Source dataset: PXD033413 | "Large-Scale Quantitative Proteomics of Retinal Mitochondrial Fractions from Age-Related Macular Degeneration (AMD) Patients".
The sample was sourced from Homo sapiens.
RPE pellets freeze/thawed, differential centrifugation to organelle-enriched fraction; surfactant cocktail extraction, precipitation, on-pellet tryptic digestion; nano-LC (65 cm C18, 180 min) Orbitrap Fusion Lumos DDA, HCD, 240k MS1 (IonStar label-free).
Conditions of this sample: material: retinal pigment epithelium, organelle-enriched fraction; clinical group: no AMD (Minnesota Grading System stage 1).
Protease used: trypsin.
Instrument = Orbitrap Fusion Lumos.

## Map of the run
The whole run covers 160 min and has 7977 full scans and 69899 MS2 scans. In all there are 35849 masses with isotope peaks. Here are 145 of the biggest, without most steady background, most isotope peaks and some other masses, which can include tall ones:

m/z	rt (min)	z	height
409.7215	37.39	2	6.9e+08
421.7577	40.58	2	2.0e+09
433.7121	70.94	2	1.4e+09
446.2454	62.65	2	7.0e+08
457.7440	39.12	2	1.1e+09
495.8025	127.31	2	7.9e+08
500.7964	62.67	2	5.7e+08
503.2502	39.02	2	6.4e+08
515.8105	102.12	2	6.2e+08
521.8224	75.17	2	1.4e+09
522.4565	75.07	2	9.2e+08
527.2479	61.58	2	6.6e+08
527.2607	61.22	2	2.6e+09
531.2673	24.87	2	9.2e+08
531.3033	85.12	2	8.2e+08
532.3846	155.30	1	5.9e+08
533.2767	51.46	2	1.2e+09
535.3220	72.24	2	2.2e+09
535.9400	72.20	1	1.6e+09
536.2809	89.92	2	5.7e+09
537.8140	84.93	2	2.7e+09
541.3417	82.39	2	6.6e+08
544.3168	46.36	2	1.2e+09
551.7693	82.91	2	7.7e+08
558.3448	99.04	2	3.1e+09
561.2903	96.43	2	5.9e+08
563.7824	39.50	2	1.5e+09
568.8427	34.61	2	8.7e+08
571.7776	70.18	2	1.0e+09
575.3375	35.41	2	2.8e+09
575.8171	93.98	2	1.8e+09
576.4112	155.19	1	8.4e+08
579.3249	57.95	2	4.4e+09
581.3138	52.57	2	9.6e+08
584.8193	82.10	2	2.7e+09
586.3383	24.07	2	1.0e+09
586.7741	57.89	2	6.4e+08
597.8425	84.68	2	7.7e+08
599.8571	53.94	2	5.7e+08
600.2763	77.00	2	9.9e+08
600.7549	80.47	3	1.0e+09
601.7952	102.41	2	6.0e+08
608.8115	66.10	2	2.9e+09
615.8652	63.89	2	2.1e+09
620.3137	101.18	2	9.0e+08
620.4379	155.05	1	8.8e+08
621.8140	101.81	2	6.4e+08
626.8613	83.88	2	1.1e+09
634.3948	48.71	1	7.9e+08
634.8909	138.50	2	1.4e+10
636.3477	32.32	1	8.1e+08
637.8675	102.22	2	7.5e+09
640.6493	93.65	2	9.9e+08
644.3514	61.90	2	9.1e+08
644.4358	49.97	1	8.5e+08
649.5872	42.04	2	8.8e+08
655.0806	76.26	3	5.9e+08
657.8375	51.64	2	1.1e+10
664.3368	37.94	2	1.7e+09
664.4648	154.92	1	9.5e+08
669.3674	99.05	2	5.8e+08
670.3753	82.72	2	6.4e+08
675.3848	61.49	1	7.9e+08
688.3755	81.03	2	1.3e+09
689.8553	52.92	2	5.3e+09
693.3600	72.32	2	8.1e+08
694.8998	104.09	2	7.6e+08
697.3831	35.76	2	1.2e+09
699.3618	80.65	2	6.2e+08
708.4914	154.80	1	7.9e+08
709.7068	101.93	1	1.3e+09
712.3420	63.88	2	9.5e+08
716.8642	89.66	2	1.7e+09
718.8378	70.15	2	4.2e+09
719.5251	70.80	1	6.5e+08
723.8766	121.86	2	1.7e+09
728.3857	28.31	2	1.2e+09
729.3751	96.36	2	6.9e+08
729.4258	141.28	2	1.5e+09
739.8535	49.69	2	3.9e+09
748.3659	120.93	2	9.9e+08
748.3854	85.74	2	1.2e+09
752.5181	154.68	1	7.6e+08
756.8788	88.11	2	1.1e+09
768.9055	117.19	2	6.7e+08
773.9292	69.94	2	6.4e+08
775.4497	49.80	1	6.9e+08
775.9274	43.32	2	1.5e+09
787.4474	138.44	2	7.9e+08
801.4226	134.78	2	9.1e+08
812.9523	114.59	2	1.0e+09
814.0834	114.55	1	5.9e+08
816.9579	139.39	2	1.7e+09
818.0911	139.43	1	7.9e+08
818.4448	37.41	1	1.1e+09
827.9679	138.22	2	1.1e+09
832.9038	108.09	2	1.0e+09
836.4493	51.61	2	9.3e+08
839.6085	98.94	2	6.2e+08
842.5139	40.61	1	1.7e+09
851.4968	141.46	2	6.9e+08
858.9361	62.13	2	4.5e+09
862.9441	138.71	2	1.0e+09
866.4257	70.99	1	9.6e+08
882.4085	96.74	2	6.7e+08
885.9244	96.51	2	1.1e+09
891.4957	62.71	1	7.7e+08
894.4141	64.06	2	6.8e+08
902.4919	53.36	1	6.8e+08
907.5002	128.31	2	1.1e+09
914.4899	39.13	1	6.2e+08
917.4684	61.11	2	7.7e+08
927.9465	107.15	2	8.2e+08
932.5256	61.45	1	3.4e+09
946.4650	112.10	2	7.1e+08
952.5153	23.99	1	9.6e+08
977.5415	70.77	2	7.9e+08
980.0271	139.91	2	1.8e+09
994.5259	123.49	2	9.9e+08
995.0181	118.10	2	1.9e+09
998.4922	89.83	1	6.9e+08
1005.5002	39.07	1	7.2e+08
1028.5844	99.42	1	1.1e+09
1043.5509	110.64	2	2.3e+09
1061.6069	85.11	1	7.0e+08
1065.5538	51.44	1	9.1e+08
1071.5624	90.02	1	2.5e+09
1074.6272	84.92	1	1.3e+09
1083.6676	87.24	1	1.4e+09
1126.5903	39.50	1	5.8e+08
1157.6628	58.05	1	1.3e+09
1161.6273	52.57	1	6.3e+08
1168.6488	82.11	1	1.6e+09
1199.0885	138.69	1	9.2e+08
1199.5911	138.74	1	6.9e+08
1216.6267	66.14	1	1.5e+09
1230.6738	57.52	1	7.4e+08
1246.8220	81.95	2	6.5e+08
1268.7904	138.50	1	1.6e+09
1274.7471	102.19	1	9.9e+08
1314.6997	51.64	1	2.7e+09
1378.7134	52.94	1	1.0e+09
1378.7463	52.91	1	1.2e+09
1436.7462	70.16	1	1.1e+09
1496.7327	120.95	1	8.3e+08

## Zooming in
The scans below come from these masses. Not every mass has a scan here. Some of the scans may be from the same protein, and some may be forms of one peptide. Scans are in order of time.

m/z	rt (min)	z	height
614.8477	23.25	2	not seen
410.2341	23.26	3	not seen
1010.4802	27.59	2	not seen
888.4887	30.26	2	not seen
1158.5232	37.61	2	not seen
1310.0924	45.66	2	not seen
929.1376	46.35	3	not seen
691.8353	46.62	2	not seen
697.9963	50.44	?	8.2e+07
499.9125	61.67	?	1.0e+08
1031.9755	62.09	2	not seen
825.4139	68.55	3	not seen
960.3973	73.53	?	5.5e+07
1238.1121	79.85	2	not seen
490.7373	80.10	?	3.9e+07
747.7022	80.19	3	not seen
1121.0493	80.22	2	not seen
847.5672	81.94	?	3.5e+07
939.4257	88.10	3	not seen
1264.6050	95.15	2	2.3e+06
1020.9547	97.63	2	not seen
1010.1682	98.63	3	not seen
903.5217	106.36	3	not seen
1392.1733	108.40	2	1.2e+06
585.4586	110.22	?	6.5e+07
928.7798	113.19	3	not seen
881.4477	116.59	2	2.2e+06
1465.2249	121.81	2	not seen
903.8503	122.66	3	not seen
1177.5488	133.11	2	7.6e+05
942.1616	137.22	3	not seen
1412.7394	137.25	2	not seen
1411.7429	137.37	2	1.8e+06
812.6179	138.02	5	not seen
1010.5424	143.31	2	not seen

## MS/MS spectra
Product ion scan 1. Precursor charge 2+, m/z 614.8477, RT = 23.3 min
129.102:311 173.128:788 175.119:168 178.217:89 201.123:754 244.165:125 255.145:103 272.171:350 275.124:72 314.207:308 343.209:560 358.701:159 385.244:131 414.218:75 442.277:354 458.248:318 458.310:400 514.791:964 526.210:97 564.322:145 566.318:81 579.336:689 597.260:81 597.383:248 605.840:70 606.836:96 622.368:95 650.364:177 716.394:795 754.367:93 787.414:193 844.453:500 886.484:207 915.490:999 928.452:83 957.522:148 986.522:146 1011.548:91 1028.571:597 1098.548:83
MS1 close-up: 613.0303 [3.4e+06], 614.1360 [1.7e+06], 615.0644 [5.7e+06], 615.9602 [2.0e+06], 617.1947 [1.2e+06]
Peak labels: 173.128 [a2], 175.119 [y1], 201.123 [b2], 255.145 [y2-NH3], 272.171 [y2], 275.124 [internal HH], 314.207 [b3], 343.209 [y3], 358.701 [y6++], 385.244 [b4], 414.218 [y7-NH3++], 442.277 [y4], 458.248 [y8++], 514.791 [y9++], 564.322 [y10++], 579.336 [y5], 605.840 [precursor-H2O++], 622.368 [a6], 650.364 [b6], 716.394 [y6], 787.414 [b7], 844.453 [y7], 886.484 [b8], 915.490 [y8], 957.522 [b9], 1011.548 [y9-NH3], 1028.571 [y9]
Best hit: TVIAQHHVAPR
Est. probability: 99%

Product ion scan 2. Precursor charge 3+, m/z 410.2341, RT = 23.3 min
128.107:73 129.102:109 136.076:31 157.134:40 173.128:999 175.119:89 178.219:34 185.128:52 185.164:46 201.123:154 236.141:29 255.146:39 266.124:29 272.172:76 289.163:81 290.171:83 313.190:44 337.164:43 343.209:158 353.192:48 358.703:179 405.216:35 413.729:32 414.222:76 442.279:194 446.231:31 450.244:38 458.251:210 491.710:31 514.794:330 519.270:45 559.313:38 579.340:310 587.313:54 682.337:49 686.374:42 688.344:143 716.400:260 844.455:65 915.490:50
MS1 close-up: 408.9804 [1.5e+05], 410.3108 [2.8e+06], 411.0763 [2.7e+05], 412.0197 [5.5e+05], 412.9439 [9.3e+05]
Same neutral mass as scan 1, in a different charge state and at about the same time. The peaks in common include that scan's y4, y5, y6, y6++, y7, y8, y8++ and y9++.
Peak labels: 157.134 [internal IA-CO], 173.128 [a2], 175.119 [y1], 185.128 [internal IA], 201.123 [b2], 255.146 [y2-NH3], 266.124 [internal QH], 272.172 [y2], 290.171 [y5++], 313.190 [internal IAQ], 337.164 [internal AQH], 343.209 [y3], 358.703 [y6++], 414.222 [y7-NH3++], 442.279 [y4], 450.244 [internal IAQH], 458.251 [y8++], 514.794 [y9++], 579.340 [y5], 716.400 [y6], 844.455 [y7], 915.490 [y8]
Best hit: TVIAQHHVAPR
Est. probability: 99%

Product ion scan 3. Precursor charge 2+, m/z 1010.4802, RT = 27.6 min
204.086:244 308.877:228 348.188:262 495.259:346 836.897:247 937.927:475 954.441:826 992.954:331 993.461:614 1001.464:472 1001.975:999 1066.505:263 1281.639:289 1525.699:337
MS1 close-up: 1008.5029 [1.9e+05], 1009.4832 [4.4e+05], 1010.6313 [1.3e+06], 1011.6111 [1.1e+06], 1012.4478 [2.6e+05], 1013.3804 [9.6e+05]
Peak labels: 348.188 [y3], 495.259 [y4], 836.897 [b14++], 954.441 [b8], 1001.464 [precursor-H2O++], 1001.975 [precursor-NH3++], 1066.505 [y9], 1281.639 [b11], 1525.699 [b13]
Best hit: HRTEALMDAQKEDFNSK
Est. probability: 90%

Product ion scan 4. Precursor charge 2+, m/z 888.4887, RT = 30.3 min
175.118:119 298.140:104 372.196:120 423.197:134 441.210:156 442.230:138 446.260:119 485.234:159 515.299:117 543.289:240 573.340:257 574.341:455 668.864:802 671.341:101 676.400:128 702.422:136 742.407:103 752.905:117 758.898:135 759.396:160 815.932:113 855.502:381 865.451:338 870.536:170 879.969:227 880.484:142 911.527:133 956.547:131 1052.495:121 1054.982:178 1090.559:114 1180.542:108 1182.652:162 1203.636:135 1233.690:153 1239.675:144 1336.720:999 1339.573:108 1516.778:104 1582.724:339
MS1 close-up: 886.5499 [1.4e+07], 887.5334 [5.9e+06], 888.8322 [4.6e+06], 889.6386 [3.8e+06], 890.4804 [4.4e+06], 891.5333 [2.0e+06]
Peak labels: 543.289 [b4], 573.340 [y6], 758.898 [b14++], 759.396 [b14++ M+1], 865.451 [b7], 879.969 [precursor-NH3++], 911.527 [y9], 1090.559 [b9], 1203.636 [b10], 1233.690 [y12], 1516.778 [b14]
Best hit: RKEEPPQPQLANGALK
Est. probability: 90%

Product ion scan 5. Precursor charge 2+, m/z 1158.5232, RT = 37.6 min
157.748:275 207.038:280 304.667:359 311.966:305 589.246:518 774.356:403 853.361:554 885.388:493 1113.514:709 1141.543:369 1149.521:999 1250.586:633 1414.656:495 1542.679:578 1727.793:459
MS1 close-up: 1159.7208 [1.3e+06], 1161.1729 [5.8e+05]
Peak labels: 589.246 [b5], 774.356 [b7], 853.361 [y7], 885.388 [b8-H2O], 1113.514 [y9], 1149.521 [precursor-H2O++], 1250.586 [y10], 1542.679 [y12], 1727.793 [y14]
Best hit: KSEEDGKEYHFISTEEMTR
Est. probability: 90%

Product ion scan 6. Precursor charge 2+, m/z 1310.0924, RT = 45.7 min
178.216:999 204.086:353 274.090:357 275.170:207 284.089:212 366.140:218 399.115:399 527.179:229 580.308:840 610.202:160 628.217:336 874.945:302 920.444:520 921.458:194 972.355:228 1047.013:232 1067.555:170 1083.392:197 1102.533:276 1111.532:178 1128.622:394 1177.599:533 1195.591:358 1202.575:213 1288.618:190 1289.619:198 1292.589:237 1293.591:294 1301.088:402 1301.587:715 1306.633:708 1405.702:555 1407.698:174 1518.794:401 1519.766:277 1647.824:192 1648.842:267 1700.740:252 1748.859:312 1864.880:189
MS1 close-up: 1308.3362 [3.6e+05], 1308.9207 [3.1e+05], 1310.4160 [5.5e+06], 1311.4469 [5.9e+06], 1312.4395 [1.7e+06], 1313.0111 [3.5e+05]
Peak labels: 275.170 [y2], 284.089 [b3], 399.115 [b4], 527.179 [b5], 580.308 [y5], 610.202 [b6-H2O], 628.217 [b6], 874.945 [y16++], 920.444 [y9], 972.355 [b9], 1047.013 [y19++], 1083.392 [b10-H2O], 1102.533 [y20-NH3++], 1177.599 [y11], 1288.618 [y12-H2O], 1289.619 [y12-NH3], 1301.088 [precursor-H2O++], 1301.587 [precursor-NH3++], 1306.633 [y12], 1405.702 [y13], 1518.794 [y14], 1647.824 [y15], 1648.842 [y15 M+1], 1748.859 [y16]
Best hit: D(-18.01)GEDQTQDTELVETRPAGDGTFQK
Est. probability: 60%
Other contenders: DGE(-18.01)DQTQDTELVETRPAGDGTFQK (15%); DGED(-18.01)QTQDTELVETRPAGDGTFQK (15%)

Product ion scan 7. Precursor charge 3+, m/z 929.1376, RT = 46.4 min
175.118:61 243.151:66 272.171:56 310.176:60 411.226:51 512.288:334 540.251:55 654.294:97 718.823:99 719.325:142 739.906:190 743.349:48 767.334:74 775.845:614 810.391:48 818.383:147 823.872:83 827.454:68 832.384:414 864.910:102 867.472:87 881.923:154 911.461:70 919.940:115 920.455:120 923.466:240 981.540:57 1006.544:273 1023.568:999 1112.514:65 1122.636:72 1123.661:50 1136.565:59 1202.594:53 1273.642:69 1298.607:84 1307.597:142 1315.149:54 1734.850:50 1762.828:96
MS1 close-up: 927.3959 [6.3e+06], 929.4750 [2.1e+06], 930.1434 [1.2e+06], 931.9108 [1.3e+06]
Peak labels: 175.118 [y1], 243.151 [y4++], 272.171 [y2], 512.288 [y10++], 540.251 [b9++], 654.294 [b11++], 718.823 [b12++], 719.325 [b12++ M+1], 739.906 [y14++], 767.334 [b13-NH3++], 775.845 [b13++], 818.383 [b7-H2O], 823.872 [b14-NH3++], 827.454 [y8], 832.384 [b14++], 881.923 [b15++], 923.466 [precursor-NH3+++], 1006.544 [y10-NH3], 1023.568 [y10], 1122.636 [y11], 1136.565 [y21++], 1307.597 [b11], 1762.828 [b15]
Best hit: VREEHQGENLDENLVPVAAAEGRPR
Est. probability: 90%

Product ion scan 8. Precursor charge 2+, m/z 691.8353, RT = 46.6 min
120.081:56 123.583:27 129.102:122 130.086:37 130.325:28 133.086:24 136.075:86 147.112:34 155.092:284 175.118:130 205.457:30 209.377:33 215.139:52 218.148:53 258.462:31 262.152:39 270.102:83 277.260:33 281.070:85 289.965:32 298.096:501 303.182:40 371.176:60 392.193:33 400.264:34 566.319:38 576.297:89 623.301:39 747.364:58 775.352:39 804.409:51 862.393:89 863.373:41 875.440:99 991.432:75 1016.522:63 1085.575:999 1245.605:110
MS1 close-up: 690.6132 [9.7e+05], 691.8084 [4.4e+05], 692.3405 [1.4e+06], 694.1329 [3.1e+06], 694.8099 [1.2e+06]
Peak labels: 175.118 [y1], 270.102 [a2], 298.096 [b2], 303.182 [y2], 371.176 [internal C(+57.02)PL], 576.297 [y4], 623.301 [y10++], 804.409 [y6], 875.440 [y7], 1085.575 [y9], 1245.605 [y10]
Best hit: HC(+57.02)PLAIDC(+57.02)LQR
Est. probability: 99%

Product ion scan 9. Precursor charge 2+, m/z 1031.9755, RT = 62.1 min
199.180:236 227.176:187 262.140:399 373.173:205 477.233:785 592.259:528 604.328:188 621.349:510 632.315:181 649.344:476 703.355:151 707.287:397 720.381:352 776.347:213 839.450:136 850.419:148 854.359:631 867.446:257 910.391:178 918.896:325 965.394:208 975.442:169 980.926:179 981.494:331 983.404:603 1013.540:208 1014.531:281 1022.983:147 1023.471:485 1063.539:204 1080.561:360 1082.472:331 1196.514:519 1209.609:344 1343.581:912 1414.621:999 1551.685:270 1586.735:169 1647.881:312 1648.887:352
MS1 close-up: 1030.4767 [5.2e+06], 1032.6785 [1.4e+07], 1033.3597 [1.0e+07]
Peak labels: 199.180 [a2], 227.176 [b2], 262.140 [y2], 373.173 [y3-NH3], 477.233 [y4], 592.259 [y5], 621.349 [a6], 632.315 [b6-NH3], 649.344 [b6], 703.355 [b7-NH3], 707.287 [y6], 720.381 [b7], 776.347 [y13++], 850.419 [b8-NH3], 854.359 [y7], 867.446 [b8], 910.391 [y16-NH3++], 918.896 [y16++], 965.394 [y8-H2O], 975.442 [y17++], 981.494 [b9], 983.404 [y8], 1022.983 [precursor-H2O++], 1023.471 [precursor-NH3++], 1063.539 [b10-NH3], 1080.561 [b10], 1082.472 [y9], 1196.514 [y10], 1209.609 [b11], 1343.581 [y11], 1414.621 [y12], 1551.685 [y13], 1586.735 [b14]
Best hit: ILNNGHAFNVEFDDSQDK
Est. probability: 99%

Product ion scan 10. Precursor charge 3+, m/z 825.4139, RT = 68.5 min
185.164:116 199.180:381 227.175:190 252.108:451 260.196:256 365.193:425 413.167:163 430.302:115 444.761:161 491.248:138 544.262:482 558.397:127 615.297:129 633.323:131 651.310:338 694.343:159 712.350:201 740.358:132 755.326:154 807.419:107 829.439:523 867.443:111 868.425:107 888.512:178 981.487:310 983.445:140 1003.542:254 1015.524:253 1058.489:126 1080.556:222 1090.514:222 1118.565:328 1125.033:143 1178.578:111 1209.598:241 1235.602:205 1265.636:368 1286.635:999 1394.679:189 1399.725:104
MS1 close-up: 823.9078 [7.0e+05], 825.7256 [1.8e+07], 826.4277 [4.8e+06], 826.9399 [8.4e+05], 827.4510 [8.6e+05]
Against scan 9, the neutral mass is about 411.28 Da heavier. Recurring here: that scan's b2, b8, b9, b10 and b11. Moved by the same mass: that scan's y4 to 888.512 (y8 here), y5 to 1003.542 (y9 here), y6 to 1118.565 (y10 here), y7 to 1265.636 (y11 here), y8 to 1394.679 (y12 here).
Peak labels: 199.180 [a2], 227.175 [b2], 260.196 [y2], 430.302 [y4], 444.761 [y8++], 491.248 [b9++], 558.397 [y5], 633.323 [y11++], 867.443 [b8], 888.512 [y8], 981.487 [b9], 1003.542 [y9], 1058.489 [b19++], 1080.556 [b10], 1118.565 [y10], 1209.598 [b11], 1265.636 [y11], 1394.679 [y12]
Best hit: ILNNGHAFNVEFDDSQDKAVLK
Est. probability: 99%

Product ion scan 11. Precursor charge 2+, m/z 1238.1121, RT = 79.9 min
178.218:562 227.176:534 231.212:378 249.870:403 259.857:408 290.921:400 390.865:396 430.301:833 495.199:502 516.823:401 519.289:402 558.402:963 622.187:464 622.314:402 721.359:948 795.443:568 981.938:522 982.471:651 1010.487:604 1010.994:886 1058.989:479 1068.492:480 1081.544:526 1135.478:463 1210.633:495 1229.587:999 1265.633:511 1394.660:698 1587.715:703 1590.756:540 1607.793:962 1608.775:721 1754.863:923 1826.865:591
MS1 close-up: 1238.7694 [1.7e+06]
Relative to scan 10, the neutral mass is about 0.99 Da heavier. The peaks in common include scan 10's b2, y4, y5, y11 and y12. Shifted by that mass, divided by the ion's charge: that scan's b9 to 982.471, b10 to 1081.544, b19++ to 1058.989.
Peak labels: 227.176 [b2], 430.301 [y4], 558.402 [y5], 721.359 [b7], 982.471 [b9], 1010.487 [y18++], 1010.994 [y18++ M+1], 1058.989 [b19++], 1081.544 [b10], 1229.587 [precursor-NH3++], 1265.633 [y11], 1394.660 [y12], 1587.715 [b14], 1590.756 [y14-NH3], 1607.793 [y14], 1754.863 [y15]
Best hit: ILNN(+0.98)GHAFNVEFDDSQDKAVLK
Est. probability: 90%
Other contenders: ILN(+0.98)NGHAFNVEFDDSQDKAVLK (5%)

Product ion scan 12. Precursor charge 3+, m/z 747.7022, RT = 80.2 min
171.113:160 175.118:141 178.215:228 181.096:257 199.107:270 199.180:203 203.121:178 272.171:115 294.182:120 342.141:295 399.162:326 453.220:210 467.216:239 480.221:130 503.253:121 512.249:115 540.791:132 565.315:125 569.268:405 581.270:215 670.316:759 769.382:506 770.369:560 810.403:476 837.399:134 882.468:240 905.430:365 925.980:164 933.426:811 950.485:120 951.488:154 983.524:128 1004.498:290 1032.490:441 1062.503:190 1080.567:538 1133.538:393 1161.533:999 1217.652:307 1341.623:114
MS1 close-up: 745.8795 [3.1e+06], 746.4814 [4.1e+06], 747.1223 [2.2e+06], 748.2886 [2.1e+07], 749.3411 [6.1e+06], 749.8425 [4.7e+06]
Peak labels: 171.113 [internal GL], 181.096 [internal PT-H2O], 199.107 [internal PT], 203.121 [a2], 342.141 [y3], 399.162 [y4], 467.216 [b8++], 512.249 [y5], 540.791 [y11++], 569.268 [y6], 581.270 [b10++], 670.316 [y7], 769.382 [y8], 770.369 [b7], 882.468 [y9], 905.430 [a8], 933.426 [b8], 950.485 [b18++], 983.524 [y10], 1004.498 [a9], 1032.490 [b9], 1062.503 [y20-H2O++], 1080.567 [y11], 1133.538 [a10], 1161.533 [b10], 1341.623 [b12-H2O]
Best hit: VMDRPGNYVEPTIVTGLGHDA
Est. probability: 99%

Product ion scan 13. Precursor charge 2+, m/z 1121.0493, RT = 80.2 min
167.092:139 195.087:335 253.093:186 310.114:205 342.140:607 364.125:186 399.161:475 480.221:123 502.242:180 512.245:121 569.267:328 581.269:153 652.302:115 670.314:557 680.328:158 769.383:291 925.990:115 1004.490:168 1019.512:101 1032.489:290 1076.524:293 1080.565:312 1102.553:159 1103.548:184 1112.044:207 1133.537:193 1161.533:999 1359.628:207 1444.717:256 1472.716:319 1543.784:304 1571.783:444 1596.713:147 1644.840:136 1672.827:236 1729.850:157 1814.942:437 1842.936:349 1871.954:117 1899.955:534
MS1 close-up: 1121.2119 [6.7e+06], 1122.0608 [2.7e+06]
Same neutral mass as scan 12, in a different charge state and at about the same time. The peaks in common include that scan's b10++, y3, y4, y5, y6, y7, y8 and y11.
Peak labels: 167.092 [internal GH-CO], 195.087 [internal GH], 253.093 [internal HD], 310.114 [internal GHD], 342.140 [y3], 399.161 [y4], 502.242 [b4], 512.245 [y5], 569.267 [y6], 581.269 [b10++], 652.302 [y7-H2O], 670.314 [y7], 769.383 [y8], 1004.490 [a9], 1032.489 [b9], 1076.524 [b20++], 1080.565 [y11], 1112.044 [precursor-H2O++], 1133.537 [a10], 1161.533 [b10], 1359.628 [b12], 1444.717 [a13], 1472.716 [b13], 1543.784 [a14], 1571.783 [b14], 1644.840 [a15], 1672.827 [b15], 1729.850 [b16], 1814.942 [a17], 1842.936 [b17], 1871.954 [a18], 1899.955 [b18]
Best hit: VMDRPGNYVEPTIVTGLGHDA
Est. probability: 99%

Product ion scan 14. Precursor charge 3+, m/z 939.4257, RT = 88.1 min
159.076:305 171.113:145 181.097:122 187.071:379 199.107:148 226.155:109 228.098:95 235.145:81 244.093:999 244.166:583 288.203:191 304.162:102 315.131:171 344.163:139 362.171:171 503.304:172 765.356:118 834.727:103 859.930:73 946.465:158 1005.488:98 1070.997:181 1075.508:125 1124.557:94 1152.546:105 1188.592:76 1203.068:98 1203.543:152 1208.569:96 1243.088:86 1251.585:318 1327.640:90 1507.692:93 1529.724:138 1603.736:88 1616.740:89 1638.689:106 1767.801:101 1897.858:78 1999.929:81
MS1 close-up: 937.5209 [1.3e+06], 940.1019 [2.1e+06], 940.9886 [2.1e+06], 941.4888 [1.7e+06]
Peak labels: 159.076 [a2], 171.113 [internal PT-CO], 181.097 [internal PT-H2O], 187.071 [b2], 199.107 [internal PT], 226.155 [y2-H2O], 244.093 [b3], 244.166 [y2], 315.131 [b4], 344.163 [internal PTY-H2O], 362.171 [internal PTY], 503.304 [y4], 1005.488 [y16++], 1070.997 [y17++], 1152.546 [y18++], 1203.068 [y19++], 1243.088 [y20-NH3++], 1251.585 [y20++]
Best hit: DAGAPTYMYEFQYRPSFSSDMKPK
Est. probability: 90%

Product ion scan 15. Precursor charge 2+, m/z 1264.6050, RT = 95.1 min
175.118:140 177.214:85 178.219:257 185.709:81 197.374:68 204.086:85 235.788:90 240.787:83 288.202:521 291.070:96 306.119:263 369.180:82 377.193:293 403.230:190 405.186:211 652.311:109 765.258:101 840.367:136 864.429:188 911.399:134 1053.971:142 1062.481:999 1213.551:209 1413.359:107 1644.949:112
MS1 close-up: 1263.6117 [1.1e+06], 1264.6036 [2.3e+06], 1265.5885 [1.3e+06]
Peak labels: no ion series assigned
Best hit: none found

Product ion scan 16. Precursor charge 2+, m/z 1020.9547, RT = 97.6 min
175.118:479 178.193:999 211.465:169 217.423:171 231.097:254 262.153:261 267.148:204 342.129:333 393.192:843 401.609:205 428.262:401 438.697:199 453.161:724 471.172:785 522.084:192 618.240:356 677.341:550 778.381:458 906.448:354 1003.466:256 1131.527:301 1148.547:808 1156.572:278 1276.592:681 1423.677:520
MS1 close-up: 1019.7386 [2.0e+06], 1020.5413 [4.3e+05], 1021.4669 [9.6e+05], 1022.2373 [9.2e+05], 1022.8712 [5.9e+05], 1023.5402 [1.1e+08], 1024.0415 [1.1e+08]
Peak labels: 175.118 [y1], 231.097 [internal ET], 262.153 [y2], 342.129 [b3], 393.192 [y3], 453.161 [b4-H2O], 471.172 [b4], 618.240 [b5], 677.341 [y6], 778.381 [y7], 906.448 [y8], 1003.466 [y9-NH3], 1131.527 [y10-NH3], 1148.547 [y10], 1276.592 [y11], 1423.677 [y12]
Best hit: (-17.03)-QETEFFQQNQTGNIMSR
Est. probability: 99%

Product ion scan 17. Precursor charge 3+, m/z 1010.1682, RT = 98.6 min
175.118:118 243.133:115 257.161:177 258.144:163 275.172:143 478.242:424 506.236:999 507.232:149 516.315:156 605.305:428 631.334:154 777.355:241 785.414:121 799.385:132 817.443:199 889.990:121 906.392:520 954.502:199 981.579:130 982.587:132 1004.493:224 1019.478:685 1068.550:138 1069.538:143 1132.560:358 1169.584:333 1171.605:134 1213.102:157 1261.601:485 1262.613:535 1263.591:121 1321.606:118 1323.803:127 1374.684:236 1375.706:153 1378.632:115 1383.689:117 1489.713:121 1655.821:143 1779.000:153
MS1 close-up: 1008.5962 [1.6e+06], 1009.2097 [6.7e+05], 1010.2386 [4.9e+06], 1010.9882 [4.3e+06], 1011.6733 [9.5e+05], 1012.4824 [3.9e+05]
Peak labels: 243.133 [internal EI], 257.161 [y2-H2O], 258.144 [y2-NH3], 275.172 [y2], 478.242 [a5], 506.236 [b5], 516.315 [y4], 605.305 [b6], 631.334 [y5], 777.355 [b8], 817.443 [y7], 906.392 [b9], 954.502 [y8], 1004.493 [precursor-NH3+++], 1019.478 [b10], 1068.550 [y9], 1132.560 [b11], 1169.584 [y10], 1261.601 [b12], 1262.613 [b12 M+1], 1374.684 [b13]
Best hit: (-17.03)-QGSLHVGDEILEINGTNVTNHSVDQLQK
Est. probability: 99%

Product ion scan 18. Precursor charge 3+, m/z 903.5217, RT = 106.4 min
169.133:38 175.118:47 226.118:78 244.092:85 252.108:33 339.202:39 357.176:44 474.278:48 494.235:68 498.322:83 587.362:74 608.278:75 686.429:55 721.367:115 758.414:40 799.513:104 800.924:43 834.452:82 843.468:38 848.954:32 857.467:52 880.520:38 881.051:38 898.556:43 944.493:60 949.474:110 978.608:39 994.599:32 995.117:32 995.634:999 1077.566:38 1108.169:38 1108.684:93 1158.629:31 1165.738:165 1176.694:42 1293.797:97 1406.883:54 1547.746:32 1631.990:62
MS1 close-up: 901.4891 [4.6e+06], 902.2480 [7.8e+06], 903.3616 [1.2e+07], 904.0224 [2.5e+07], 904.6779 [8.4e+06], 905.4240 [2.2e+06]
Peak labels: 175.118 [y1], 226.118 [internal PQ], 244.092 [b2], 252.108 [internal HN], 339.202 [internal PQL], 357.176 [b3], 474.278 [y4], 494.235 [b4], 498.322 [y9++], 587.362 [y5], 608.278 [b5], 686.429 [y6], 721.367 [b6], 799.513 [y7], 800.924 [b14++], 834.452 [b7], 848.954 [b15-NH3++], 857.467 [b15++], 949.474 [b8], 978.608 [y9-NH3], 994.599 [y18++], 995.634 [y9], 1077.566 [b9], 1108.169 [y20++], 1165.738 [y11], 1176.694 [y21++], 1293.797 [y12], 1406.883 [y13], 1631.990 [y15]
Best hit: NELHNLLDKPQLQGIPVLVLGNKR
Est. probability: 99%

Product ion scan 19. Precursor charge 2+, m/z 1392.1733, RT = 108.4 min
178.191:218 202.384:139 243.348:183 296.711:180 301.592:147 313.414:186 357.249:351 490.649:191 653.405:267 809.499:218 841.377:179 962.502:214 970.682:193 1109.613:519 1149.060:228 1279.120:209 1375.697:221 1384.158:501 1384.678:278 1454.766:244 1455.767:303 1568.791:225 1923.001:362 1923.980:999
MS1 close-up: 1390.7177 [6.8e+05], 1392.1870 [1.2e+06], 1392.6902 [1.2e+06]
Peak labels: 357.249 [y3], 653.405 [y6], 809.499 [y7], 1109.613 [y9], 1454.766 [y12], 1455.767 [y12 M+1], 1923.001 [y16]
Best hit: LNFNGEGEPEELMVDNWRPAQPLK
Est. probability: 90%

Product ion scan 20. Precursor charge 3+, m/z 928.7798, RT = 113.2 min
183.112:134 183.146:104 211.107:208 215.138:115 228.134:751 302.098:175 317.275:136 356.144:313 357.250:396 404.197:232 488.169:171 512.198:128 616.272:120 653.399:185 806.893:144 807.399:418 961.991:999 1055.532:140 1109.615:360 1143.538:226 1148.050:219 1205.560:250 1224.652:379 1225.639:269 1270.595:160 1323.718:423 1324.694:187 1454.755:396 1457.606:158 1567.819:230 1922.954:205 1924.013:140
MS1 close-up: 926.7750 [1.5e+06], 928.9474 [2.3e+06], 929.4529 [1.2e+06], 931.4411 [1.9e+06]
Peak labels: 211.107 [b2-NH3], 228.134 [b2], 302.098 [internal N(+0.98)GE], 356.144 [internal EPE], 357.250 [y3], 653.399 [y6], 961.991 [y16++], 1109.615 [y9], 1148.050 [y20++], 1205.560 [y21++], 1224.652 [y10], 1270.595 [y22-NH3++], 1323.718 [y11], 1454.755 [y12], 1567.819 [y13], 1922.954 [y16]
Best hit: LNFN(+0.98)GEGEPEELMVDNWRPAQPLK
Est. probability: 40%
Other contenders: other (60%)

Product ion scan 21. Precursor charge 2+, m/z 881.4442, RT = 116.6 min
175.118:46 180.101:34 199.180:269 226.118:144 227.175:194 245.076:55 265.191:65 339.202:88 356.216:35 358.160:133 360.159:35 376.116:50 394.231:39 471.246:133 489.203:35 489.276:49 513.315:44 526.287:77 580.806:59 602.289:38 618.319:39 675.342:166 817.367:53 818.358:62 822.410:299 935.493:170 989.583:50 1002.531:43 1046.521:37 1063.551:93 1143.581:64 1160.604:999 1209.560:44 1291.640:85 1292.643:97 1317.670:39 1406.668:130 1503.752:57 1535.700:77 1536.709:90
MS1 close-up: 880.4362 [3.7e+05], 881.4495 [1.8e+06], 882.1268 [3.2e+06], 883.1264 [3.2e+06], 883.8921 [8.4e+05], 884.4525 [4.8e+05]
Peak labels: 175.118 [y1], 199.180 [a2], 226.118 [internal PQ], 227.175 [b2], 245.076 [internal ED], 339.202 [internal PQI], 356.216 [b3], 358.160 [internal LED], 376.116 [internal EDM], 471.246 [b4], 489.203 [internal LEDM], 489.276 [y4], 580.806 [y10++], 602.289 [b5], 618.319 [y5], 675.342 [y6], 822.410 [y7], 935.493 [y8], 1046.521 [y9-NH3], 1063.551 [y9], 1143.581 [y10-NH3], 1160.604 [y10], 1291.640 [y11], 1292.643 [y11 M+1], 1406.668 [y12], 1535.700 [y13], 1536.709 [y13 M+1]
Best hit: LLEDMPQIFGEQVSR
Est. probability: 99%

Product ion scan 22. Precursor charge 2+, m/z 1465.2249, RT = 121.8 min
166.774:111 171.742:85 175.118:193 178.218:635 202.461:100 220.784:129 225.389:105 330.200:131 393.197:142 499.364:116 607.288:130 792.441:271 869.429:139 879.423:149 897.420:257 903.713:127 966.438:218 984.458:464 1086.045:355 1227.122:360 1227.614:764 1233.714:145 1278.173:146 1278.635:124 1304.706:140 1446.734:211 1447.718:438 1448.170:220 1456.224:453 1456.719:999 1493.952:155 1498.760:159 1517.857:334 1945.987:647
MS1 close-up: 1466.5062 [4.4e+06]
Peak labels: 175.118 [y1], 792.441 [y6], 869.429 [a7], 879.423 [b7-H2O], 897.420 [b7], 966.438 [b8-H2O], 984.458 [b8], 1227.122 [y21++], 1227.614 [y21++ M+1], 1233.714 [y10], 1304.706 [y11], 1456.224 [precursor-H2O++], 1456.719 [precursor-NH3++], 1517.857 [y13], 1945.987 [y17]
Best hit: EVFTPWHSPSEDNVATNLIYQQVVR
Est. probability: 90%

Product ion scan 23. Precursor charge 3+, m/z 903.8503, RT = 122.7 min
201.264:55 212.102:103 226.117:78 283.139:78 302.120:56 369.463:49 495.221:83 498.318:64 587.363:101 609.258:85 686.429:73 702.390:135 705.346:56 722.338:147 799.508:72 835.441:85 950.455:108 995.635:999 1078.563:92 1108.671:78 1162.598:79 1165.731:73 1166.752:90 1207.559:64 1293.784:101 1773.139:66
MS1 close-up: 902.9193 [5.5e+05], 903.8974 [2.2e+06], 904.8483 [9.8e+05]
Compared with scan 18, this peptide measures about 0.99 Da heavier. Shared peaks include that scan's y5, y6, y7, y9, y9++, y11 and y12. Moved by the same mass: scan 18's b4 to 495.221, b5 to 609.258, b6 to 722.338, b7 to 835.441, b8 to 950.455.
Peak labels: 226.117 [internal PQ], 495.221 [b4], 498.318 [y9++], 587.363 [y5], 609.258 [b5], 686.429 [y6], 722.338 [b6], 799.508 [y7], 835.441 [b7], 950.455 [b8], 995.635 [y9], 1078.563 [b9], 1165.731 [y11], 1293.784 [y12]
Best hit: N(+0.98)ELHNLLDKPQLQGIPVLVLGNKR
Est. probability: 75%
Other contenders: NELHN(+0.98)LLDKPQLQGIPVLVLGNKR (20%)

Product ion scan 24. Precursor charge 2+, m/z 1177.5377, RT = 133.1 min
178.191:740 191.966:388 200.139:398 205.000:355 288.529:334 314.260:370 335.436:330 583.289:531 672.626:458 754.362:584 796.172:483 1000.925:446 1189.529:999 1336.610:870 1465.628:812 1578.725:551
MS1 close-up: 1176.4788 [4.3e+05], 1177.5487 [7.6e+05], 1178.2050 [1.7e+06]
Peak labels: 200.139 [a2], 583.289 [y5], 754.362 [y7], 1189.529 [y11], 1336.610 [y12], 1465.628 [y13], 1578.725 [y14]
Best hit: NISANEFLEFGSYQGNMFGTK
Est. probability: 90%

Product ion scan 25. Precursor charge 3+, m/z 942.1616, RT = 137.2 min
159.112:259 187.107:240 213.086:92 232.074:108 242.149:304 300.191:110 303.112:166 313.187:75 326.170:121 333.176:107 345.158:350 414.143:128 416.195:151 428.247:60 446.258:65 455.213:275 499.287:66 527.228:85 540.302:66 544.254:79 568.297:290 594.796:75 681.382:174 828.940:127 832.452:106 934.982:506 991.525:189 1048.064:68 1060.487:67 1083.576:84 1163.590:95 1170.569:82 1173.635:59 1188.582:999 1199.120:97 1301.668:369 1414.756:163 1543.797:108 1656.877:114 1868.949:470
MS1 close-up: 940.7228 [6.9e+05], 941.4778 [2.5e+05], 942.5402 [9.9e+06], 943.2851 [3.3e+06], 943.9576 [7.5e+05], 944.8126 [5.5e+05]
Peak labels: 159.112 [a2], 187.107 [b2], 213.086 [internal PD], 232.074 [internal AC(+57.02)], 242.149 [internal IQ], 300.191 [b3], 303.112 [internal AC(+57.02)A], 313.187 [internal IQA], 326.170 [internal LPD], 333.176 [y3], 345.158 [internal C(+57.02)AL], 416.195 [internal AC(+57.02)AL], 428.247 [b4], 446.258 [y4], 455.213 [internal PDLE], 499.287 [b5], 568.297 [internal PDLEI], 594.796 [y11++], 681.382 [internal PDLEIL], 828.940 [y15++], 832.452 [y7], 934.982 [y17++], 991.525 [y18++], 1048.064 [y19++], 1083.576 [y20++], 1163.590 [y21++], 1170.569 [y11-H2O], 1188.582 [y11], 1199.120 [y22++], 1301.668 [y12], 1414.756 [y13], 1543.797 [y14], 1656.877 [y15], 1868.949 [y17]
Best hit: SVIQAC(+57.02)ALLPDLEILPSGDRTEIGEK
Est. probability: 99%

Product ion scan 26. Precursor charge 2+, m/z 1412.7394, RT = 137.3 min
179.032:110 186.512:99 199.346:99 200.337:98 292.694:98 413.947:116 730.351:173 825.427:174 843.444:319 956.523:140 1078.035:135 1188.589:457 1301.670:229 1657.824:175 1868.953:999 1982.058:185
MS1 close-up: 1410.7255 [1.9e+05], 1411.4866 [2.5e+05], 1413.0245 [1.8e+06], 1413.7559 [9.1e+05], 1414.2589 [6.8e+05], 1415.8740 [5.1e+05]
The same neutral mass as scan 25, in a different charge state and at about the same time. Recurring here: that scan's y11, y12 and y17.
Peak labels: 730.351 [b7], 825.427 [b8-H2O], 843.444 [b8], 956.523 [b9], 1188.589 [y11], 1301.670 [y12], 1868.953 [y17], 1982.058 [y18]
Best hit: SVIQAC(+57.02)ALLPDLEILPSGDRTEIGEK
Est. probability: 60%
Other contenders: other (40%)

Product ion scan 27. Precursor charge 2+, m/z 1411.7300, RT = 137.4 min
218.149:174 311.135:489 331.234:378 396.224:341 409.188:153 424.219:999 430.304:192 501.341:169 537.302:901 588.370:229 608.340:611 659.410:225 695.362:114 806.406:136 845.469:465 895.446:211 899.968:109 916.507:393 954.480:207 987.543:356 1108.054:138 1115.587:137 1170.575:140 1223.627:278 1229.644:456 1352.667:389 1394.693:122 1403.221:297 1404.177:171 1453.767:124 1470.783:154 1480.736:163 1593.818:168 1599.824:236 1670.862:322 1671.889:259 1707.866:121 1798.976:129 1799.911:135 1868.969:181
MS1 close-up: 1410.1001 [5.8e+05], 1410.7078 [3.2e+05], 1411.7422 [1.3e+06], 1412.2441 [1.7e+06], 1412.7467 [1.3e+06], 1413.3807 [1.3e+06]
Peak labels: 218.149 [y2], 311.135 [b3], 331.234 [y3], 396.224 [a4], 424.219 [b4], 430.304 [y4], 501.341 [y5], 537.302 [b5], 588.370 [y6], 608.340 [b6], 659.410 [y7], 695.362 [b7], 806.406 [b8-H2O], 845.469 [y9], 895.446 [b9], 916.507 [y10], 987.543 [y11], 1108.054 [y22++], 1115.587 [y12], 1223.627 [b12], 1229.644 [y13], 1352.667 [b13], 1403.221 [precursor-NH3++], 1453.767 [y15-NH3], 1470.783 [y15], 1480.736 [b14], 1593.818 [b15], 1599.824 [y16], 1670.862 [y17], 1707.866 [b16], 1798.976 [y18]
Best hit: (-17.03)-QAQILASEAEKAEQINQAAGEASAVLAK
Est. probability: 99%

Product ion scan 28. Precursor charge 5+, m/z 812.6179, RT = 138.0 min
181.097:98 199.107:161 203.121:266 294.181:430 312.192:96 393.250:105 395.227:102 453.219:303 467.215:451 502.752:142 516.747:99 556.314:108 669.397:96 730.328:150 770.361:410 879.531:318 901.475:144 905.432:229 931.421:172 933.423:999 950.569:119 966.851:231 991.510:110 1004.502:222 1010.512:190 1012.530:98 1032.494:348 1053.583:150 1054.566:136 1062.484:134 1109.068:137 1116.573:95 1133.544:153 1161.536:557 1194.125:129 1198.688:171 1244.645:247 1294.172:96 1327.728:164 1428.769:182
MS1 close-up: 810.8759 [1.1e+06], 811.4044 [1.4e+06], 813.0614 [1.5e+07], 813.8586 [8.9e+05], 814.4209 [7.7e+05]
Relative to scan 12, the neutral mass is about 1817.97 Da heavier. The peaks in common include that scan's b7, b8, b8++, b9 and b10.
Peak labels: 181.097 [internal PT-H2O], 199.107 [internal PT], 203.121 [a2], 294.181 [y2], 312.192 [internal PTI], 393.250 [y3], 467.215 [b8++], 516.747 [b9++], 556.314 [y4], 669.397 [y5], 770.361 [b7], 879.531 [y7], 905.432 [a8], 933.423 [b8], 950.569 [y8], 966.851 [y27+++], 1004.502 [a9], 1032.494 [b9], 1109.068 [y20++], 1133.544 [a10], 1161.536 [b10], 1194.125 [y22++], 1198.688 [y10], 1244.645 [y23++], 1294.172 [y24++], 1327.728 [y11], 1428.769 [y12]
Best hit: VMDRPGNYVEPTIVTGLGHDASIAHTETFAPILYVFK
Est. probability: 90%

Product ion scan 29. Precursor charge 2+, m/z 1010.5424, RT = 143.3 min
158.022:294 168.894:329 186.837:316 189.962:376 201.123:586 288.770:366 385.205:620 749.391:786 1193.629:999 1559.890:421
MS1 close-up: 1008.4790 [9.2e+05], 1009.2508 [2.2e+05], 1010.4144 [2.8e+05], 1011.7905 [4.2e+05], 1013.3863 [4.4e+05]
Peak labels: 201.123 [a2], 385.205 [b4], 749.391 [y6], 1193.629 [y10]
Best hit: DLVGLELSPALYPMLFNK
Est. probability: 60%
Other contenders: other (40%)

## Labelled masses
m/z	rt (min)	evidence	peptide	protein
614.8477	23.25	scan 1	TVIAQHHVAPR	NCCRP1
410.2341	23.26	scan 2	TVIAQHHVAPR	NCCRP1
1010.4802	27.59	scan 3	HRTEALMDAQKEDFNSK	LAMB2
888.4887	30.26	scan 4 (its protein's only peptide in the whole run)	RKEEPPQPQLANGALK	RAB5IF (rests on one peptide)
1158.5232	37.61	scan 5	KSEEDGKEYHFISTEEMTR	MPP1
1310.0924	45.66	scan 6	D(-18.01)GEDQTQDTELVETRPAGDGTFQK (site uncertain)	HLA-A (or a close relative)
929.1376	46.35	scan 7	VREEHQGENLDENLVPVAAAEGRPR	AMFR
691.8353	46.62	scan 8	HC(+57.02)PLAIDC(+57.02)LQR	MYO7A
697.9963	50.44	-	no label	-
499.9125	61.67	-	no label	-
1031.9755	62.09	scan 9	ILNNGHAFNVEFDDSQDK	CA2
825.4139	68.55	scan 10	ILNNGHAFNVEFDDSQDKAVLK	CA2
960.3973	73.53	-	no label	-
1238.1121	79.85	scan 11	ILNN(+0.98)GHAFNVEFDDSQDKAVLK (site uncertain)	CA2
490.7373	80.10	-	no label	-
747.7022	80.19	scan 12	VMDRPGNYVEPTIVTGLGHDA	ALDH7A1
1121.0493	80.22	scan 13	VMDRPGNYVEPTIVTGLGHDA	ALDH7A1
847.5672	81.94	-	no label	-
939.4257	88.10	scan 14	DAGAPTYMYEFQYRPSFSSDMKPK	CES1
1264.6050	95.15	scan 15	no label	-
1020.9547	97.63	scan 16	(-17.03)-QETEFFQQNQTGNIMSR	TAP1
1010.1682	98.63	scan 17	(-17.03)-QGSLHVGDEILEINGTNVTNHSVDQLQK	MPP1
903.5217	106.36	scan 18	NELHNLLDKPQLQGIPVLVLGNKR	ARL8A (or a close relative)
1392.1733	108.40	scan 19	LNFNGEGEPEELMVDNWRPAQPLK	CA2
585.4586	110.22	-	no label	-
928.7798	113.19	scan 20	LNFN(+0.98)GEGEPEELMVDNWRPAQPLK (only a guess)	CA2, if the peptide is right
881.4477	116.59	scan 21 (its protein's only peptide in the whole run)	LLEDMPQIFGEQVSR	KCTD14 (rests on one peptide)
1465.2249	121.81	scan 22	EVFTPWHSPSEDNVATNLIYQQVVR	MYO7A
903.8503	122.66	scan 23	N(+0.98)ELHNLLDKPQLQGIPVLVLGNKR (site uncertain)	ARL8A (or a close relative)
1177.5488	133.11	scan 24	NISANEFLEFGSYQGNMFGTK	MPP1
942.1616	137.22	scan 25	SVIQAC(+57.02)ALLPDLEILPSGDRTEIGEK	ABCC1
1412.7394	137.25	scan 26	SVIQAC(+57.02)ALLPDLEILPSGDRTEIGEK (uncertain)	ABCC1, if the peptide is right
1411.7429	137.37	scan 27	(-17.03)-QAQILASEAEKAEQINQAAGEASAVLAK	STOML2
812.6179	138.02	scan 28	VMDRPGNYVEPTIVTGLGHDASIAHTETFAPILYVFK	ALDH7A1
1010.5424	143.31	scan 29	DLVGLELSPALYPMLFNK (uncertain)	NF1, if the peptide is right

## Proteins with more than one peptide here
- Scans 5, 17 and 24: 3 peptides of 55 kDa erythrocyte membrane protein (MPP1, Q00013). These scans cover residues 108-135 and 323-362 of its 466 residues.
- Scans 8 and 22: 2 peptides of Unconventional myosin-VIIa (MYO7A, Q13402). These scans cover residues 1349-1373 and 1863-1873 of its 2215 residues.
- Scans 9, 10, 11 and 19: 3 peptides of Carbonic anhydrase 2 (CA2, P00918). These scans cover residues 59-80 and 228-251 of its 260 residues. Scan 20 may belong here too.
- Scans 12, 13 and 28: 2 peptides of Alpha-aminoadipic semialdehyde dehydrogenase (ALDH7A1, P49419). These scans cover residues 401-437 of its 539 residues.